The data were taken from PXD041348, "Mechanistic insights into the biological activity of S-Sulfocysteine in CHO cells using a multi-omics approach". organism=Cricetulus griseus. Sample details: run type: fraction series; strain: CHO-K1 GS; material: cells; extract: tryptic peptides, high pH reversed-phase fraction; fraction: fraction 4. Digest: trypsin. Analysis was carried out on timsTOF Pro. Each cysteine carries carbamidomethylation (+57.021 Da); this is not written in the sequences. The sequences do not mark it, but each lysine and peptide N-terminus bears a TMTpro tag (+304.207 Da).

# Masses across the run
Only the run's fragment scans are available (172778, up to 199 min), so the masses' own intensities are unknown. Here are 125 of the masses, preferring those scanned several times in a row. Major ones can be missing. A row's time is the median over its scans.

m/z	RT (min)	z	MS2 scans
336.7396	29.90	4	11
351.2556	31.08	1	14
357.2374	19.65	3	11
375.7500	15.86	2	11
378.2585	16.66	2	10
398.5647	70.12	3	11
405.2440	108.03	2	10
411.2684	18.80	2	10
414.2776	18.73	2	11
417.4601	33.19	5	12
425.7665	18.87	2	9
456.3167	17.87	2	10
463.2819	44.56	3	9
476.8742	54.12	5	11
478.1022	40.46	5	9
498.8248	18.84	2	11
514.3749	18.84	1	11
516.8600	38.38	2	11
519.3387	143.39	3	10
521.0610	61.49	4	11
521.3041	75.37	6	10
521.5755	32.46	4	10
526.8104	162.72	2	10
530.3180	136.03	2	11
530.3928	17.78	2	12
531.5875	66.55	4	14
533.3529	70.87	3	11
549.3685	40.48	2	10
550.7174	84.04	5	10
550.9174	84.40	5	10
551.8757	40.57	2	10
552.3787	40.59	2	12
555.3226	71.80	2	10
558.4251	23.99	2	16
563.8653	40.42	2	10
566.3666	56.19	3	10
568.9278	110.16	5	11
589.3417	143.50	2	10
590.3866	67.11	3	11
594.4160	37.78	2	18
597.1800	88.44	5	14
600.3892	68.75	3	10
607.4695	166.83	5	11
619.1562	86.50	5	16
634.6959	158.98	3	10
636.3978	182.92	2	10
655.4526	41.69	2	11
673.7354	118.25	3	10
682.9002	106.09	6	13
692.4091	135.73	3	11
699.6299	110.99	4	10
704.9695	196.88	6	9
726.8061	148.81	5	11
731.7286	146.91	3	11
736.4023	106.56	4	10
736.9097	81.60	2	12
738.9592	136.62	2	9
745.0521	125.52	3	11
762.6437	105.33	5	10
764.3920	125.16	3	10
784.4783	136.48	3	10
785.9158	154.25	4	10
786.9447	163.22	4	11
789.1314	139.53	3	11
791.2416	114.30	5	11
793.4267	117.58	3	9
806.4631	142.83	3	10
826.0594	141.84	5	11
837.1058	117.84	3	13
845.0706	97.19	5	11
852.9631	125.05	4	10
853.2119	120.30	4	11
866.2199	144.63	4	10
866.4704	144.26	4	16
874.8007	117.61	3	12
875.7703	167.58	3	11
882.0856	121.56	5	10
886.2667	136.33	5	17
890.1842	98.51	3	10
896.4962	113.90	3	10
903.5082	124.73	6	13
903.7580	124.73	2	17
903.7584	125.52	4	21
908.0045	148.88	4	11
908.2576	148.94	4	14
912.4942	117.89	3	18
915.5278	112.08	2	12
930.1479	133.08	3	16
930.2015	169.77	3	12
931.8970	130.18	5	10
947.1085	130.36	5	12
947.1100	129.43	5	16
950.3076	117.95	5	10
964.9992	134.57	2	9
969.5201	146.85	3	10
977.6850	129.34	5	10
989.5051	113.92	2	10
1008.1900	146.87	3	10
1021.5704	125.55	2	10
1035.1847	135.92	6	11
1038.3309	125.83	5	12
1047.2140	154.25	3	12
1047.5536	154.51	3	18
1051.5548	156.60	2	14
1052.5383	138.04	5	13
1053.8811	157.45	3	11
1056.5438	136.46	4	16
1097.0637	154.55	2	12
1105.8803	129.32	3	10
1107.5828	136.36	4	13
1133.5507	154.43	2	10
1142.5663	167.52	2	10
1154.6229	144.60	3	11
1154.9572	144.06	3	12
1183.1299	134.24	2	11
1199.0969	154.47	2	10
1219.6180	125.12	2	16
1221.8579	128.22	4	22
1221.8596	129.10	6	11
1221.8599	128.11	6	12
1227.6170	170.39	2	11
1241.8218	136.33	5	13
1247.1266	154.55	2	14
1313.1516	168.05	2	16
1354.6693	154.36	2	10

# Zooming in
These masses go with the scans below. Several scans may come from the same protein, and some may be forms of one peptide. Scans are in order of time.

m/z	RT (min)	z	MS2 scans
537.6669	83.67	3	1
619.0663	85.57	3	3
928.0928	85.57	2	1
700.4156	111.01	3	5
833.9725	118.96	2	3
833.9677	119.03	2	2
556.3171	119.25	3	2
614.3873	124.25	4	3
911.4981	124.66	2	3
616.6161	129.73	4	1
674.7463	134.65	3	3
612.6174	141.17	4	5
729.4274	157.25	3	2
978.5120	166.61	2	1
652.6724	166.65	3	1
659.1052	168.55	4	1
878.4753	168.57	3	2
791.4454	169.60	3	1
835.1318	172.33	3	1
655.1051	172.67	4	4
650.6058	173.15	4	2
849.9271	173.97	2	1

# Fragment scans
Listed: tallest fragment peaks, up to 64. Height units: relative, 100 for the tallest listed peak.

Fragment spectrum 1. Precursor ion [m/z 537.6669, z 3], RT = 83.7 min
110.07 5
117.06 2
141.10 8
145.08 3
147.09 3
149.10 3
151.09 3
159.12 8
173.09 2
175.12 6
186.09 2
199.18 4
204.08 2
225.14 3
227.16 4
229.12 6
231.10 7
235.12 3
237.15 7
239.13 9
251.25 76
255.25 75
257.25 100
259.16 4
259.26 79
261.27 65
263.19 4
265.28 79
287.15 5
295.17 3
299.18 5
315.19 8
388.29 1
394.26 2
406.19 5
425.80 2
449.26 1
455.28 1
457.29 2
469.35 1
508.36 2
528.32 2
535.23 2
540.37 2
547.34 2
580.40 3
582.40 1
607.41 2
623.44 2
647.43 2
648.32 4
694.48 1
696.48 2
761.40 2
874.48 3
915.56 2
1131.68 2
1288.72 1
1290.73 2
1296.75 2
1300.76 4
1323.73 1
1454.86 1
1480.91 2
Peak labels:
175.12: y(1)
406.19: y(3)
535.23: y(4)
648.32: y(5)
761.40: y(6)
874.48: y(7)
425.80: b(2)++
Leading candidate: KLILECAR
Confidence in the match: fairly confident

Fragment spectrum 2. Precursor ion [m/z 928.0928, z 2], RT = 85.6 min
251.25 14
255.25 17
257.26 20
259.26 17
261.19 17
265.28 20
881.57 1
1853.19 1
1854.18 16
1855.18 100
Peak labels:
881.57: b(3)
1855.18: prec
Leading candidate: SGKPAELLK
Confidence in the match: tentative

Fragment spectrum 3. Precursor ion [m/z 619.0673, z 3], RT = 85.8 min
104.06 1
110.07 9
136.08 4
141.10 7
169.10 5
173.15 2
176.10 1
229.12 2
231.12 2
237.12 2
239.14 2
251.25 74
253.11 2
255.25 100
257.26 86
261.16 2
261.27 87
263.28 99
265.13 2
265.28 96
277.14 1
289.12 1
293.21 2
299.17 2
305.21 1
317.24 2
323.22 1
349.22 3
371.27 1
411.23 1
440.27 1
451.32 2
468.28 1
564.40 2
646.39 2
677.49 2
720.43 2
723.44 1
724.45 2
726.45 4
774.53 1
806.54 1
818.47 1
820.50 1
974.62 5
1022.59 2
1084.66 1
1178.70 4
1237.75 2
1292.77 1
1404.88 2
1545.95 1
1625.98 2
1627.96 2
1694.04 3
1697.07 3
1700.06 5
Peak labels:
451.32: y(1)
564.40: y(2)
677.49: y(3)
806.54: y(4)
974.62: y(6)
1178.70: b(6)
646.39: b(7)++
1404.88: b(8)
305.21: tag ion
Leading candidate: SGKPAELLK
Confidence in the match: leaning
Other possibilities: PGSAKELIK, doubtful
The evidence is split between these peptides.

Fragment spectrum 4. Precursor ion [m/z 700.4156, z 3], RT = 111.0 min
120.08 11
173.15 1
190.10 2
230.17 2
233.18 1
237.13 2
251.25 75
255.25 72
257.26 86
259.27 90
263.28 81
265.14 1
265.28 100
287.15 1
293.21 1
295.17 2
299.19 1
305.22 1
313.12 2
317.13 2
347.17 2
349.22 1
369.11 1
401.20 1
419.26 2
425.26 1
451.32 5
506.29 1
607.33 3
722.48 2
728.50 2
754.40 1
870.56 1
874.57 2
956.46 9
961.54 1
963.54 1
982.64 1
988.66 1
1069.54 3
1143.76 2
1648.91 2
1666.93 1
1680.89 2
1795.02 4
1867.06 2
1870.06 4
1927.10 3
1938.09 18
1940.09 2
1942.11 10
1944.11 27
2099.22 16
Peak labels:
451.32: y(1)
1143.76: y(4)
419.26: b(1)
506.29: b(2)
607.33: b(3)
754.40: b(4)
956.46: b(6)
1069.54: b(7)
1648.91: b(9)
2099.22: prec
120.08: immonium F
Leading candidate: NSTFSDIFKK
Confidence in the match: fairly confident

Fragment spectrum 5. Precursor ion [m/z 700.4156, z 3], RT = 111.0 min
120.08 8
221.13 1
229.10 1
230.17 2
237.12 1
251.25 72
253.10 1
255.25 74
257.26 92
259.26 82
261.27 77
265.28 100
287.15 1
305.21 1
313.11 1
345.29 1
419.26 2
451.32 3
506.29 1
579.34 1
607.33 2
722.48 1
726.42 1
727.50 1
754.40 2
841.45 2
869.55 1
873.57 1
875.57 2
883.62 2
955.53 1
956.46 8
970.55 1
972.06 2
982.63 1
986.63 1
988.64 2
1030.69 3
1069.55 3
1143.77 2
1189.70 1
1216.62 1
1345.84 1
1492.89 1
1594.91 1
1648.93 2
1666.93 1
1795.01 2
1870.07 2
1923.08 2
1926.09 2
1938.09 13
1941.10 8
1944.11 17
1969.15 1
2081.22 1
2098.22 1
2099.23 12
The same precursor as scan 4 and at about the same time. Recurring here: that scan's b(2), b(3), b(4), b(6), b(7), b(9), y(1) and y(4).
Peak labels:
451.32: y(1)
883.62: y(2)
1030.69: y(3)
1143.77: y(4)
1345.84: y(6)
1492.89: y(7)
419.26: b(1)
506.29: b(2)
607.33: b(3)
754.40: b(4)
841.45: b(5)
956.46: b(6)
1069.55: b(7)
1216.62: b(8)
1648.93: b(9)
579.34: a(3)
2099.23: prec
120.08: immonium F
305.21: tag ion
Leading candidate: NSTFSDIFKK
Confidence in the match: fairly confident

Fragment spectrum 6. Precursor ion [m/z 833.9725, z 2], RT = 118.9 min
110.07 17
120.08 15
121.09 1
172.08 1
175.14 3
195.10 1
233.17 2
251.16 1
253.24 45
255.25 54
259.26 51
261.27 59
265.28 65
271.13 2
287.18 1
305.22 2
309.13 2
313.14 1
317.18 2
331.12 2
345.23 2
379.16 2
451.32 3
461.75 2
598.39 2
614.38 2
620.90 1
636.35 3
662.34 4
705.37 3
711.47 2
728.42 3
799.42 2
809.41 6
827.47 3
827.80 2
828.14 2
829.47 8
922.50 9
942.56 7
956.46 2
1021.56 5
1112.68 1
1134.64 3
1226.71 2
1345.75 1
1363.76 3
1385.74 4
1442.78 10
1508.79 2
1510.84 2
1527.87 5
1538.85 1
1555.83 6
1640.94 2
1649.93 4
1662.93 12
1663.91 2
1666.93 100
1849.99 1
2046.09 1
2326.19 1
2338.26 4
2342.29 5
Against scan 4, this peptide measures about 432.29 Da lighter. Recurring here: scan 4's b(6) and y(1). Shifted by that mass: that scan's y(4) to 711.47 (y(3) here).
Peak labels:
451.32: y(1)
598.39: y(2)
711.47: y(3)
956.46: b(6)
1666.93: prec
120.08: immonium F
Leading candidate: NSTFSDIFK
Confidence in the match: fairly confident
Probable co-eluting peptide: NNEFIVIHNGIITNYK [z=3] - b(3) 662.34, b(4) 809.41, y(4) 829.47, b(5) 922.50, y(5) 942.56, b(6) 1021.56, b(7) 1134.64, y(8) 1226.71, y(9) 1363.76

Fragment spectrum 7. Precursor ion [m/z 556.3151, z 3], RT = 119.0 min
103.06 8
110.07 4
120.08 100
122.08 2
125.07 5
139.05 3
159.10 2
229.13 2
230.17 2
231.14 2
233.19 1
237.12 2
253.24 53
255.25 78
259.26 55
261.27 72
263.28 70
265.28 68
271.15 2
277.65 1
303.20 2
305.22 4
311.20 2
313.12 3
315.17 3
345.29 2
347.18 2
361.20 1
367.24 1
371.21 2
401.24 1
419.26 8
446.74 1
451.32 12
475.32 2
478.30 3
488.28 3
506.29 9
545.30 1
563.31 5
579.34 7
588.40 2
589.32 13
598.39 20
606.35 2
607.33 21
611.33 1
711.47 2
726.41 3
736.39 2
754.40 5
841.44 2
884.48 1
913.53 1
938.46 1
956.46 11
Same neutral mass as scan 6, in a different charge state and at about the same time. The peaks in common include that scan's b(6), y(1), y(2) and y(3).
Peak labels:
451.32: y(1)
598.39: y(2)
711.47: y(3)
913.53: y(5)
419.26: b(1)
506.29: b(2)
607.33: b(3)
754.40: b(4)
841.44: b(5)
956.46: b(6)
488.28: b(2)-H2O
589.32: b(3)-H2O
736.39: b(4)-H2O
938.46: b(6)-H2O
579.34: a(3)
726.41: a(4)
120.08: immonium F
Leading candidate: NSTFSDIFK
Confidence in the match: confident

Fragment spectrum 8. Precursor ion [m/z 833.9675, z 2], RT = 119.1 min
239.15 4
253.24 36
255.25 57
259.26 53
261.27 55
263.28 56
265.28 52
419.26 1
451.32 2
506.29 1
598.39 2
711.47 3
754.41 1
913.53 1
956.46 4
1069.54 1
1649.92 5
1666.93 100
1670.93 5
Same neutral mass as scan 7, at another charge and at about the same time. Recurring here: scan 7's b(1), b(2), b(4), b(6), y(1), y(2), y(3) and y(5).
Peak labels:
451.32: y(1)
598.39: y(2)
711.47: y(3)
913.53: y(5)
419.26: b(1)
506.29: b(2)
754.41: b(4)
956.46: b(6)
1069.54: b(7)
1666.93: prec
Leading candidate: NSTFSDIFK
Confidence in the match: fairly confident

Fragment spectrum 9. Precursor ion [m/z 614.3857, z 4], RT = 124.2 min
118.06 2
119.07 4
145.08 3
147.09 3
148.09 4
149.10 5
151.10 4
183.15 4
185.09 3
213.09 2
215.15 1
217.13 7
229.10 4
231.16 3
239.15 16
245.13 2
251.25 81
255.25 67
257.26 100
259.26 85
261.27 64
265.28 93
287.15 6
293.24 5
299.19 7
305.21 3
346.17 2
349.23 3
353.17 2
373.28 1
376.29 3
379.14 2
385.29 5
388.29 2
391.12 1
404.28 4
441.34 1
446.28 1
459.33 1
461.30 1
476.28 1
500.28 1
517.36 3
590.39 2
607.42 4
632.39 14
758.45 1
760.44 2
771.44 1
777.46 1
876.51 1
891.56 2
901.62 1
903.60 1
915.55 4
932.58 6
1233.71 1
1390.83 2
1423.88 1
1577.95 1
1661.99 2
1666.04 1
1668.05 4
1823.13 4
Peak labels:
607.42: y(2)
932.58: y(5)
1823.13: y(10)
404.28: b(1)
517.36: b(2)
632.39: b(3)
876.51: b(5)
915.55: y(5)-NH3
376.29: a(1)
305.21: tag ion
Leading candidate: VLDPFTIKPLDRK
Confidence in the match: fairly confident

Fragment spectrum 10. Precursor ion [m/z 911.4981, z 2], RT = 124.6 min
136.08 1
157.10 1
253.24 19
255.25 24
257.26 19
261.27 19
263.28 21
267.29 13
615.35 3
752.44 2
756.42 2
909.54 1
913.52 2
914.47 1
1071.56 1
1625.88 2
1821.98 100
Peak labels:
752.44: y(4)
615.35: b(2)
914.47: b(5)
1821.98: prec
136.08: immonium Y
Leading candidate: FYPSDGVATEK
Confidence in the match: leaning

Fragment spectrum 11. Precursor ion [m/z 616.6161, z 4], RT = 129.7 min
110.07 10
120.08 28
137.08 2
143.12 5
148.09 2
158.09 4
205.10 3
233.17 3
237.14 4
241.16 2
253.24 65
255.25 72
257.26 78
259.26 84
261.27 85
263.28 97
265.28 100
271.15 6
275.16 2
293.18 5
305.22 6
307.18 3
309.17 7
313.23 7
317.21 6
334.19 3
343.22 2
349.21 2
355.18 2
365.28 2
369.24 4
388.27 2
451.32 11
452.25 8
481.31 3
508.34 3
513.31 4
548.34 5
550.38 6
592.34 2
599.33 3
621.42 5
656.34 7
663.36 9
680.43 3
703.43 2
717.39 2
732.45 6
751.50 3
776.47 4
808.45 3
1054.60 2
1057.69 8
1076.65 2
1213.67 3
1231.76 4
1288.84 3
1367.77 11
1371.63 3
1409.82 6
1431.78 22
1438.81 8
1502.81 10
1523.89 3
Peak labels:
451.32: y(1)
550.38: y(2)
621.42: y(3)
452.25: b(1)
599.33: b(2)
656.34: b(3)
1431.78: b(7)
1502.81: b(8)
808.45: b(9)++
732.45: y(4)-NH3
508.34: y(7)-NH3++
592.34: b(3)-CH4SO
1367.77: b(7)-CH4SO
1438.81: b(8)-CH4SO
120.08: immonium F
Leading candidate: M[Oxidation]FGIDKDAIVQAVK
Confidence in the match: fairly confident

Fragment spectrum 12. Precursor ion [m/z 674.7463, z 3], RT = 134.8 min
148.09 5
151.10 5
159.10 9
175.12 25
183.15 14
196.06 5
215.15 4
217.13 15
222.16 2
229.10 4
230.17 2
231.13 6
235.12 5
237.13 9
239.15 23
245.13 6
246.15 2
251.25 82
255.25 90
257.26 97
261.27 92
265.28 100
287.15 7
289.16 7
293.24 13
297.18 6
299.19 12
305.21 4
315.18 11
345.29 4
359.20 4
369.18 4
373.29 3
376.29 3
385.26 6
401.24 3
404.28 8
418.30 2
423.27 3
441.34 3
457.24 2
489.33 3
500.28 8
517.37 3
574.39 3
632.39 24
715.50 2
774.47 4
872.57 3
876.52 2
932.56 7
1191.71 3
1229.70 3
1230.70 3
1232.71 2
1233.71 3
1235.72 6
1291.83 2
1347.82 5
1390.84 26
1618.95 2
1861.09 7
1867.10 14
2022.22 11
Compared with scan 9, the neutral mass is about 432.30 Da lighter. Shared peaks include that scan's b(1), b(2), b(3) and b(5). Shifted by that mass: scan 9's y(2) to 175.12 (y(1) here), y(5) to 500.28 (y(4) here), y(10) to 1390.84 (y(9) here).
Peak labels:
175.12: y(1)
500.28: y(4)
1390.84: y(9)
1618.95: y(11)
404.28: b(1)
517.37: b(2)
632.39: b(3)
876.52: b(5)
376.29: a(1)
2022.22: prec
305.21: tag ion
Leading candidate: VLDPFTIKPLDR
Confidence in the match: fairly confident

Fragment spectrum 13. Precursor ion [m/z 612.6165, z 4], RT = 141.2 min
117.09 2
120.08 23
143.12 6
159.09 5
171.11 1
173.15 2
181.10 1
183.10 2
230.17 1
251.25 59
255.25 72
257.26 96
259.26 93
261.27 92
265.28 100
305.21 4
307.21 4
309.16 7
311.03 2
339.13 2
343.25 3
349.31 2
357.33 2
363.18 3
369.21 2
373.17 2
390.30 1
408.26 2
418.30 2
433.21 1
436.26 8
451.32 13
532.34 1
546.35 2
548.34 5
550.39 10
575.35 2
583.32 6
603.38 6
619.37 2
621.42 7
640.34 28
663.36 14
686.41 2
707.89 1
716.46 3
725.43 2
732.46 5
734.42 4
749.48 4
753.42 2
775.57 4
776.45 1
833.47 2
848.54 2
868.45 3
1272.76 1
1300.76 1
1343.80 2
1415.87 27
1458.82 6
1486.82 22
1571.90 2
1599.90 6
Against scan 11, the neutral mass is about 16.00 Da lighter. Recurring here: that scan's y(1), y(2) and y(3). Shifted by that mass: that scan's b(1) to 436.26, b(2) to 583.32, b(3) to 640.34, b(8) to 1486.82.
Peak labels:
451.32: y(1)
550.39: y(2)
621.42: y(3)
749.48: y(4)
848.54: y(5)
603.38: y(11)+++
436.26: b(1)
583.32: b(2)
640.34: b(3)
753.42: b(4)
868.45: b(5)
1300.76: b(6)
1486.82: b(8)
1599.90: b(9)
732.46: y(4)-NH3
408.26: a(1)
725.43: a(4)
1272.76: a(6)
1458.82: a(8)
1571.90: a(9)
120.08: immonium F
305.21: tag ion
Leading candidate: MFGIDKDAIVQAVK
Confidence in the match: confident

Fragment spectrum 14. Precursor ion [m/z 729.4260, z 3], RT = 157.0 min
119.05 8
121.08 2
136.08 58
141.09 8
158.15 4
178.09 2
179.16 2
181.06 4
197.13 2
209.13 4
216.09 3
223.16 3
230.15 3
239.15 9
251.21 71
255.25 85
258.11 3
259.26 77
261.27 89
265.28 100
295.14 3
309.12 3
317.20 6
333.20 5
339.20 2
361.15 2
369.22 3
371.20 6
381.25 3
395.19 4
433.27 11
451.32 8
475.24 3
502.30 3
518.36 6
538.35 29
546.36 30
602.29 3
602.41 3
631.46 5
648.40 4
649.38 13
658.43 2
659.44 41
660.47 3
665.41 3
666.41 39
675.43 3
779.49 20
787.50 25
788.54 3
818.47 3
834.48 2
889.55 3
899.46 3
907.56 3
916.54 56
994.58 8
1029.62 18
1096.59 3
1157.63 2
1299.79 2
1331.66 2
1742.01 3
Peak labels:
451.32: y(1)
538.35: y(2)
666.41: y(3)
779.49: y(4)
907.56: y(5)
994.58: y(6)
433.27: b(1)
546.36: b(2)
659.44: b(3)
787.50: b(4)
916.54: b(5)
1029.62: b(6)
648.40: y(3)-H2O
649.38: y(3)-NH3
381.25: y(4)-H2O++
518.36: a(2)
136.08: immonium Y
Leading candidate: QIIQEIYSQIQSK
Confidence in the match: confident

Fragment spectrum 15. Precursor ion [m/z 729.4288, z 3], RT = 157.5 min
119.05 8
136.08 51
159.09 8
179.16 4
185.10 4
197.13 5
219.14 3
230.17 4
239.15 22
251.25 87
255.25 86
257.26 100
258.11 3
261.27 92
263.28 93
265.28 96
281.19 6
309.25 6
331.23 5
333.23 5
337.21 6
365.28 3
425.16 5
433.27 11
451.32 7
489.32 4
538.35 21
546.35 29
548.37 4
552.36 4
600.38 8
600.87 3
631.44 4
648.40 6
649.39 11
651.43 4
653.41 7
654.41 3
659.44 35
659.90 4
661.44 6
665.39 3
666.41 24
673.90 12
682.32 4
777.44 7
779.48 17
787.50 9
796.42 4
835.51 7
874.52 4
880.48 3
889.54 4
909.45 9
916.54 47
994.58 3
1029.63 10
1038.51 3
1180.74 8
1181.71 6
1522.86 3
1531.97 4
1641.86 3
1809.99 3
Same precursor as scan 14 and at about the same time. Recurring here: scan 14's b(4), b(5), b(6), y(1), y(2), y(3), y(4) and y(6).
Peak labels:
451.32: y(1)
538.35: y(2)
666.41: y(3)
779.48: y(4)
994.58: y(6)
433.27: b(1)
546.35: b(2)
659.44: b(3)
787.50: b(4)
916.54: b(5)
1029.63: b(6)
648.40: y(3)-H2O
649.39: y(3)-NH3
889.54: y(5)-H2O
631.44: a(3)
136.08: immonium Y
Leading candidate: QIIQEIYSQIQSK
Confidence in the match: confident

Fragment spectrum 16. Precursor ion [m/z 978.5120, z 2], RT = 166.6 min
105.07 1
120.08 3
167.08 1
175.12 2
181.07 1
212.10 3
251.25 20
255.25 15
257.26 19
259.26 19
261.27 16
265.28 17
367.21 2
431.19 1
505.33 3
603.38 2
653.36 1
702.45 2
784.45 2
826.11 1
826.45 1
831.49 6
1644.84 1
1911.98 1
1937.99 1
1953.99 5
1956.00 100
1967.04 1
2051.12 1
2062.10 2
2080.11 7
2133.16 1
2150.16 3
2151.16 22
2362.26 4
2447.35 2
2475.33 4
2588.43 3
Peak labels:
175.12: y(1)
505.33: b(2)
1956.00: prec
120.08: immonium F
Leading candidate: TVPFCSTFAAFFTR
Confidence in the match: tentative

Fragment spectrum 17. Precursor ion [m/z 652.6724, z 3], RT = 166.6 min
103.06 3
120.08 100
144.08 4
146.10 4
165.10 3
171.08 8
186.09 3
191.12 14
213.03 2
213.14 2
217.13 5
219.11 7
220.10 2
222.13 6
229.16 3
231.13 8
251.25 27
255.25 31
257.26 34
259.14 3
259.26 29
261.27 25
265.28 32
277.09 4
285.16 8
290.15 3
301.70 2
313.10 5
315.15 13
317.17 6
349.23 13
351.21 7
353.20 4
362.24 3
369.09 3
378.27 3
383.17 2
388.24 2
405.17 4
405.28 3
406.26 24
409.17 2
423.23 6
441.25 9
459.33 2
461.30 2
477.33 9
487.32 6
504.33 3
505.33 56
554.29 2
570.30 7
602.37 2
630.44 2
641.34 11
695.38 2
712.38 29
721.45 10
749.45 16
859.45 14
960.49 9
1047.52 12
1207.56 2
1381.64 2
Peak labels:
423.23: y(3)
570.30: y(4)
641.34: y(5)
712.38: y(6)
859.45: y(7)
960.49: y(8)
1047.52: y(9)
1207.56: y(10)
406.26: b(1)
505.33: b(2)
749.45: b(4)
259.14: y(2)-NH3
487.32: b(2)-H2O
378.27: a(1)
477.33: a(2)
721.45: a(4)
191.12: int FA-CO
219.11: int FA
120.08: immonium F
Leading candidate: TVPFCSTFAAFFTR
Confidence in the match: confident

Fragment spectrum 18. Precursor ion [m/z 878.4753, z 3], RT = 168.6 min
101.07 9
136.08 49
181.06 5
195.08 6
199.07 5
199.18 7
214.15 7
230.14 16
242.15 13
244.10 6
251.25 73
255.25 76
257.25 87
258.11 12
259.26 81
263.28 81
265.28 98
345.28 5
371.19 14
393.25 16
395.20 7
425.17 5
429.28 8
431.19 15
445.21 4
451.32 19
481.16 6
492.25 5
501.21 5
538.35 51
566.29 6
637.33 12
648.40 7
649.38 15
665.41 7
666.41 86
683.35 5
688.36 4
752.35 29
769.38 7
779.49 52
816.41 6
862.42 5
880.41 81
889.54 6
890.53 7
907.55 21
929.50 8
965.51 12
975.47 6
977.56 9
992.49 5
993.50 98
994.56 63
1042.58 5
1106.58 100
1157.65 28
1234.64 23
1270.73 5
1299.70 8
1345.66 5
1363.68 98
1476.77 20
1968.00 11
Compared with scan 15, this peptide measures about 447.14 Da heavier. The peaks in common include scan 15's y(1), y(2), y(3) and y(4). Moved by the same mass: scan 15's b(1) to 880.41 (b(5) here), b(2) to 993.50 (b(6) here), b(3) to 1106.58 (b(7) here), b(4) to 1234.64 (b(8) here), b(5) to 1363.68 (b(9) here).
Peak labels:
451.32: y(1)
538.35: y(2)
666.41: y(3)
779.49: y(4)
907.55: y(5)
1157.65: y(7)
1270.73: y(8)
566.29: b(2)
637.33: b(3)
752.35: b(4)
880.41: b(5)
993.50: b(6)
1106.58: b(7)
1234.64: b(8)
1363.68: b(9)
1476.77: b(10)
1968.00: b(14)
648.40: y(3)-H2O
649.38: y(3)-NH3
889.54: y(5)-H2O
890.53: y(5)-NH3
977.56: y(6)-NH3
688.36: b(4)-CH4SO
816.41: b(5)-CH4SO
929.50: b(6)-CH4SO
1042.58: b(7)-CH4SO
1345.66: b(9)-H2O
965.51: a(6)
214.15: int QI-CO
242.15: int QI
258.11: int QE
371.19: int IQE
492.25: int IYSQ
101.07: immonium Q
136.08: immonium Y
Leading candidate: NM[Oxidation]ADQIIQEIYSQIQSK
Confidence in the match: confident

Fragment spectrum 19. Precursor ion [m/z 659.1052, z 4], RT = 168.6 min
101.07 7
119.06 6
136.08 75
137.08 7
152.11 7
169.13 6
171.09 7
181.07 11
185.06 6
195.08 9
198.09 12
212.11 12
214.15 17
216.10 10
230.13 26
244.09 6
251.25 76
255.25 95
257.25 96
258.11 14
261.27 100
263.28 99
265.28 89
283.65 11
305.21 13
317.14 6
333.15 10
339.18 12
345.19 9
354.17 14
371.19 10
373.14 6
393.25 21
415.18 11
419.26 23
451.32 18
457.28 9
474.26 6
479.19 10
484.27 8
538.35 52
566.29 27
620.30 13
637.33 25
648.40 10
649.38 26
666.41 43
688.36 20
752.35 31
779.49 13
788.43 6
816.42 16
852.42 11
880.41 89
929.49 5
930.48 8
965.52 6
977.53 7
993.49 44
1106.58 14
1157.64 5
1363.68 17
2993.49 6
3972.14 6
Same neutral mass as scan 18, at another charge and at about the same time. Recurring here: scan 18's b(6), b(7), b(9), y(1), y(2), y(3), y(4) and y(7).
Peak labels:
451.32: y(1)
538.35: y(2)
666.41: y(3)
779.49: y(4)
1157.64: y(7)
419.26: b(1)
566.29: b(2)
637.33: b(3)
752.35: b(4)
880.41: b(5)
993.49: b(6)
1106.58: b(7)
1363.68: b(9)
648.40: y(3)-H2O
649.38: y(3)-NH3
620.30: b(3)-NH3
688.36: b(4)-CH4SO
816.42: b(5)-CH4SO
852.42: a(5)
371.19: int IQE
484.27: int IIQE
136.08: immonium Y
Leading candidate: NM[Oxidation]ADQIIQEIYSQIQSK
Confidence in the match: confident

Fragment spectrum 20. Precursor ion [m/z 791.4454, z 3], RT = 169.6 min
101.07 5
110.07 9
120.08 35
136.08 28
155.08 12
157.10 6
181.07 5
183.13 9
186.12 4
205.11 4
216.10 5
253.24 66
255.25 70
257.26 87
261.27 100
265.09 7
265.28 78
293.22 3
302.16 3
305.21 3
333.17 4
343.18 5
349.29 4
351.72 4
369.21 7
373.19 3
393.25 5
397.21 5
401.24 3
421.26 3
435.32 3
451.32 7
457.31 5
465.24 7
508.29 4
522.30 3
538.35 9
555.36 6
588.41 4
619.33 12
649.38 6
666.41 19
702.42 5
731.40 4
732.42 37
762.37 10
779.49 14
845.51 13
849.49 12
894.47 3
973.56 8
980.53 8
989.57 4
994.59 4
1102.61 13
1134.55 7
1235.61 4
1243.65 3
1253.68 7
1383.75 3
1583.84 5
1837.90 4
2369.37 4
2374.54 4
Against scan 15, this peptide measures about 186.05 Da heavier. Shared peaks include that scan's y(1), y(2), y(3), y(4) and y(6). Moved by the same mass: that scan's b(1) to 619.33 (b(3) here), b(2) to 732.42 (b(4) here), b(3) to 845.51 (b(5) here), b(4) to 973.56 (b(6) here), b(5) to 1102.61 (b(7) here).
Peak labels:
451.32: y(1)
538.35: y(2)
666.41: y(3)
779.49: y(4)
994.59: y(6)
619.33: b(3)
732.42: b(4)
845.51: b(5)
973.56: b(6)
1102.61: b(7)
649.38: y(3)-NH3
101.07: immonium Q
136.08: immonium Y
305.21: tag ion
Leading candidate: ADQIIQEIYSQIQSK
Confidence in the match: confident

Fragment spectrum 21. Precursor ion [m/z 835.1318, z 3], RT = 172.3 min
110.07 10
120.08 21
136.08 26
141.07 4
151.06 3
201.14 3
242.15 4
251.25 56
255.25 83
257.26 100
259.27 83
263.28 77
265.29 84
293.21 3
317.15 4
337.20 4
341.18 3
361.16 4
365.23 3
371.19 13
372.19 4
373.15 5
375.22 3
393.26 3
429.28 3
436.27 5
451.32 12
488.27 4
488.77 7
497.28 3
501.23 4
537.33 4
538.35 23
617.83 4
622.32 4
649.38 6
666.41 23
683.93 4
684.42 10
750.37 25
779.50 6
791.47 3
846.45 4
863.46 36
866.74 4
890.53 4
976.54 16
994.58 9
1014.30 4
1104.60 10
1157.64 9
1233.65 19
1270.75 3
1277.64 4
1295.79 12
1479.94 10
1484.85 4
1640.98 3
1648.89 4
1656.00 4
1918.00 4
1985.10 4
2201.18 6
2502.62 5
Relative to scan 20, this peptide measures about 131.06 Da heavier. Recurring here: scan 20's y(1), y(2), y(3), y(4) and y(6). Shifted by that mass: that scan's b(4) to 863.46 (b(5) here), b(5) to 976.54 (b(6) here), b(6) to 1104.60 (b(7) here), b(7) to 1233.65 (b(8) here).
Peak labels:
451.32: y(1)
538.35: y(2)
666.41: y(3)
779.50: y(4)
994.58: y(6)
1157.64: y(7)
622.32: b(3)
750.37: b(4)
863.46: b(5)
976.54: b(6)
1104.60: b(7)
1233.65: b(8)
649.38: y(3)-NH3
890.53: y(5)-NH3
371.19: int IQE
136.08: immonium Y
Leading candidate: MADQIIQEIYSQIQSK
Confidence in the match: confident

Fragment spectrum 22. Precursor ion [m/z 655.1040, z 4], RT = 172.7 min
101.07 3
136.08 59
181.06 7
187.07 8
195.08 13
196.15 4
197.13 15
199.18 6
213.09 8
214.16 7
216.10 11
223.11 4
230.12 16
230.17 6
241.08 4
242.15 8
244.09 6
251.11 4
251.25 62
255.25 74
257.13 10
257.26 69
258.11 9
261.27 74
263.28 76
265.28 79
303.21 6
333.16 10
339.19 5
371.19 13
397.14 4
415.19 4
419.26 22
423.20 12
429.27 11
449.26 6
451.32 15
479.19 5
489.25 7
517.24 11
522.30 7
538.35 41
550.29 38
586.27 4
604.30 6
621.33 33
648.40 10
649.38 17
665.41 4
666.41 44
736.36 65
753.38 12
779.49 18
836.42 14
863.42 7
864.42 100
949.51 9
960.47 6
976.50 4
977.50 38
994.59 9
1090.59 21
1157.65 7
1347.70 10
Relative to scan 19, the neutral mass is about 16.00 Da lighter. Recurring here: scan 19's b(1), y(1), y(2), y(3), y(4) and y(7). Shifted by that mass: that scan's b(2) to 550.29, b(3) to 621.33, b(4) to 736.36, b(5) to 864.42, b(6) to 977.50.
Peak labels:
451.32: y(1)
538.35: y(2)
666.41: y(3)
779.49: y(4)
994.59: y(6)
1157.65: y(7)
419.26: b(1)
550.29: b(2)
621.33: b(3)
736.36: b(4)
864.42: b(5)
977.50: b(6)
1090.59: b(7)
1347.70: b(9)
648.40: y(3)-H2O
649.38: y(3)-NH3
960.47: b(6)-NH3
522.30: a(2)
836.42: a(5)
949.51: a(6)
214.16: int QI-CO
216.10: int SQ
242.15: int QI
244.09: int DQ
258.11: int QE
371.19: int IQE
136.08: immonium Y
Leading candidate: NMADQIIQEIYSQIQSK
Confidence in the match: confident

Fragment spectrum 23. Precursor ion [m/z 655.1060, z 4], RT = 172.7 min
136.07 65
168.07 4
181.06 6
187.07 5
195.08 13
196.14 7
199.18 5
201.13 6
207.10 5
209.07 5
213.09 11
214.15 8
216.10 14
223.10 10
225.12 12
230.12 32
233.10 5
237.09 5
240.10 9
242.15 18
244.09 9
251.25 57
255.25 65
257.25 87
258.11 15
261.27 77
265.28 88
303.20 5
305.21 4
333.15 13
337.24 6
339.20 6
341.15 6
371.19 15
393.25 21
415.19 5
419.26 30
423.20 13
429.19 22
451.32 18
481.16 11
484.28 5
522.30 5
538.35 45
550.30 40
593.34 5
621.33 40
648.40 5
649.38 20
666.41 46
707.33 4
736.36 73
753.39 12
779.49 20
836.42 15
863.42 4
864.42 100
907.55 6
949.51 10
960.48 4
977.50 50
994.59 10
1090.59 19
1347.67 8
Same precursor as scan 22 and at about the same time. Recurring here: that scan's b(5), b(6), b(7), y(1), y(2), y(3), y(4) and y(6).
Peak labels:
451.32: y(1)
538.35: y(2)
666.41: y(3)
779.49: y(4)
907.55: y(5)
994.59: y(6)
419.26: b(1)
550.30: b(2)
621.33: b(3)
736.36: b(4)
864.42: b(5)
977.50: b(6)
1090.59: b(7)
648.40: y(3)-H2O
649.38: y(3)-NH3
960.48: b(6)-NH3
522.30: a(2)
593.34: a(3)
836.42: a(5)
949.51: a(6)
187.07: int AD
240.10: int QE-H2O
244.09: int DQ
258.11: int QE
371.19: int IQE
484.28: int IIQE
136.07: immonium Y
305.21: tag ion
Leading candidate: NMADQIIQEIYSQIQSK
Confidence in the match: confident

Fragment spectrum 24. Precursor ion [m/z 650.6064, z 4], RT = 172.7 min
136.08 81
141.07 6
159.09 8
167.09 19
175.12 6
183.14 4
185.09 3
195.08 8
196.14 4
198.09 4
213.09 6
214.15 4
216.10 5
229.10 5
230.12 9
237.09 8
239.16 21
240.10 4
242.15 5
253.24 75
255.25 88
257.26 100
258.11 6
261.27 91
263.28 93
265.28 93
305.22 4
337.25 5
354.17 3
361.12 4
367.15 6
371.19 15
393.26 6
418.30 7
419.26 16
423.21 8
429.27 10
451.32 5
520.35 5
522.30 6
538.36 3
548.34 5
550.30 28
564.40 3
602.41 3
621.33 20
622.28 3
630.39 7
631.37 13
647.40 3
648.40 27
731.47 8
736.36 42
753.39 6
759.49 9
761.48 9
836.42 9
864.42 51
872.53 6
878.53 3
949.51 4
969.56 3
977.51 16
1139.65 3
Against scan 22, this peptide measures about 17.99 Da lighter. The peaks in common include that scan's b(1), b(2), b(3), b(4), b(5), b(6) and y(1). Moved by the same mass: that scan's y(7) to 1139.65.
Peak labels:
451.32: y(1)
648.40: y(3)
761.48: y(4)
1139.65: y(7)
419.26: b(1)
550.30: b(2)
621.33: b(3)
736.36: b(4)
864.42: b(5)
977.51: b(6)
630.39: y(3)-H2O
631.37: y(3)-NH3
522.30: a(2)
836.42: a(5)
949.51: a(6)
371.19: int IQE
136.08: immonium Y
305.22: tag ion
Leading candidate: NMADQIIQEIYSQIQS[Dehydrated]K
Confidence in the match: fairly confident

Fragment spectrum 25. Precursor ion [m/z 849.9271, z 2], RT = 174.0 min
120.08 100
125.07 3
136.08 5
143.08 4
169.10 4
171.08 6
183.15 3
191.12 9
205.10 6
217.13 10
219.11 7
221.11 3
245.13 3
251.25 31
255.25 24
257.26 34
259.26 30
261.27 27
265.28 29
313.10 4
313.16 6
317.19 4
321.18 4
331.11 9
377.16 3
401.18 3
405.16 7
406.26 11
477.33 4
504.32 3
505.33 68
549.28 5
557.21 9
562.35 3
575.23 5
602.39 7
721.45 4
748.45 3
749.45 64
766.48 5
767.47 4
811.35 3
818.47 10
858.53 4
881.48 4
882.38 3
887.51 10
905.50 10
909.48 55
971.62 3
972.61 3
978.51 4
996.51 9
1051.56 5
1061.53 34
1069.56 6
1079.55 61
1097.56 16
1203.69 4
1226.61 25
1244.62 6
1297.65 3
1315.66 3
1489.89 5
Against scan 17, this peptide measures about 257.16 Da lighter. Recurring here: that scan's b(1), b(2) and b(4).
Peak labels:
313.16: y(2)
406.26: b(1)
505.33: b(2)
602.39: b(3)
749.45: b(4)
909.48: b(5)
996.51: b(6)
1097.56: b(7)
1244.62: b(8)
1315.66: b(9)
978.51: b(6)-H2O
1079.55: b(7)-H2O
1226.61: b(8)-H2O
1297.65: b(9)-H2O
477.33: a(2)
721.45: a(4)
881.48: a(5)
1069.56: a(7)
143.08: int AA
191.12: int FA-CO
217.13: int PF-CO
219.11: int FA
245.13: int PF
405.16: int PFC
120.08: immonium F
Leading candidate: TVPFCSTFAAFF
Confidence in the match: confident

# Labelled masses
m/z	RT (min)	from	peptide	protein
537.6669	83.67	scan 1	KLILECAR	Tkt
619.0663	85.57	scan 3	SGKPAELLK (uncertain)	Tkt, if the peptide is right
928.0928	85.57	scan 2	SGKPAELLK (uncertain)	Tkt, if the peptide is right
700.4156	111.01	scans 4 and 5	NSTFSDIFKK	Tkt
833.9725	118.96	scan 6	NSTFSDIFK	Tkt
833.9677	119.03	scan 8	NSTFSDIFK	Tkt
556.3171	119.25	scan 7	NSTFSDIFK	Tkt
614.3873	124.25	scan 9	VLDPFTIKPLDRK	Tkt
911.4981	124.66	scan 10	FYPSDGVATEK (uncertain)	Tkt, if the peptide is right
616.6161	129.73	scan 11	M[Oxidation]FGIDKDAIVQAVK	Tkt
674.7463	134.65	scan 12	VLDPFTIKPLDR	Tkt
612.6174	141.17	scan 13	MFGIDKDAIVQAVK	Tkt
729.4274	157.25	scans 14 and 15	QIIQEIYSQIQSK	Tkt
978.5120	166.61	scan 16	TVPFCSTFAAFFTR (uncertain)	Tkt, if the peptide is right
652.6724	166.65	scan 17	TVPFCSTFAAFFTR	Tkt
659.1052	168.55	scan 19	NM[Oxidation]ADQIIQEIYSQIQSK	Tkt
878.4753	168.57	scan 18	NM[Oxidation]ADQIIQEIYSQIQSK	Tkt
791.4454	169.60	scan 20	ADQIIQEIYSQIQSK	Tkt
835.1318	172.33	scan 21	MADQIIQEIYSQIQSK	Tkt
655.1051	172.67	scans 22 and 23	NMADQIIQEIYSQIQSK	Tkt
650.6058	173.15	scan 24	NMADQIIQEIYSQIQS[Dehydrated]K	Tkt
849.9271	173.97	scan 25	TVPFCSTFAAFF	Tkt

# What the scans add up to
- Scans 1, 4, 5, 6, 7, 8, 9, 11, 12, 13, 14, 15, 17, 18, 19, 20, 21, 22, 23, 24 and 25: 12 peptides of Transketolase (Tkt, G3GUU5). These scans cover residues 265-281, 344-353, 382-395, 531-550 and 604-617 of its 623 residues. Scans 2, 3, 10 and 16 may belong here too.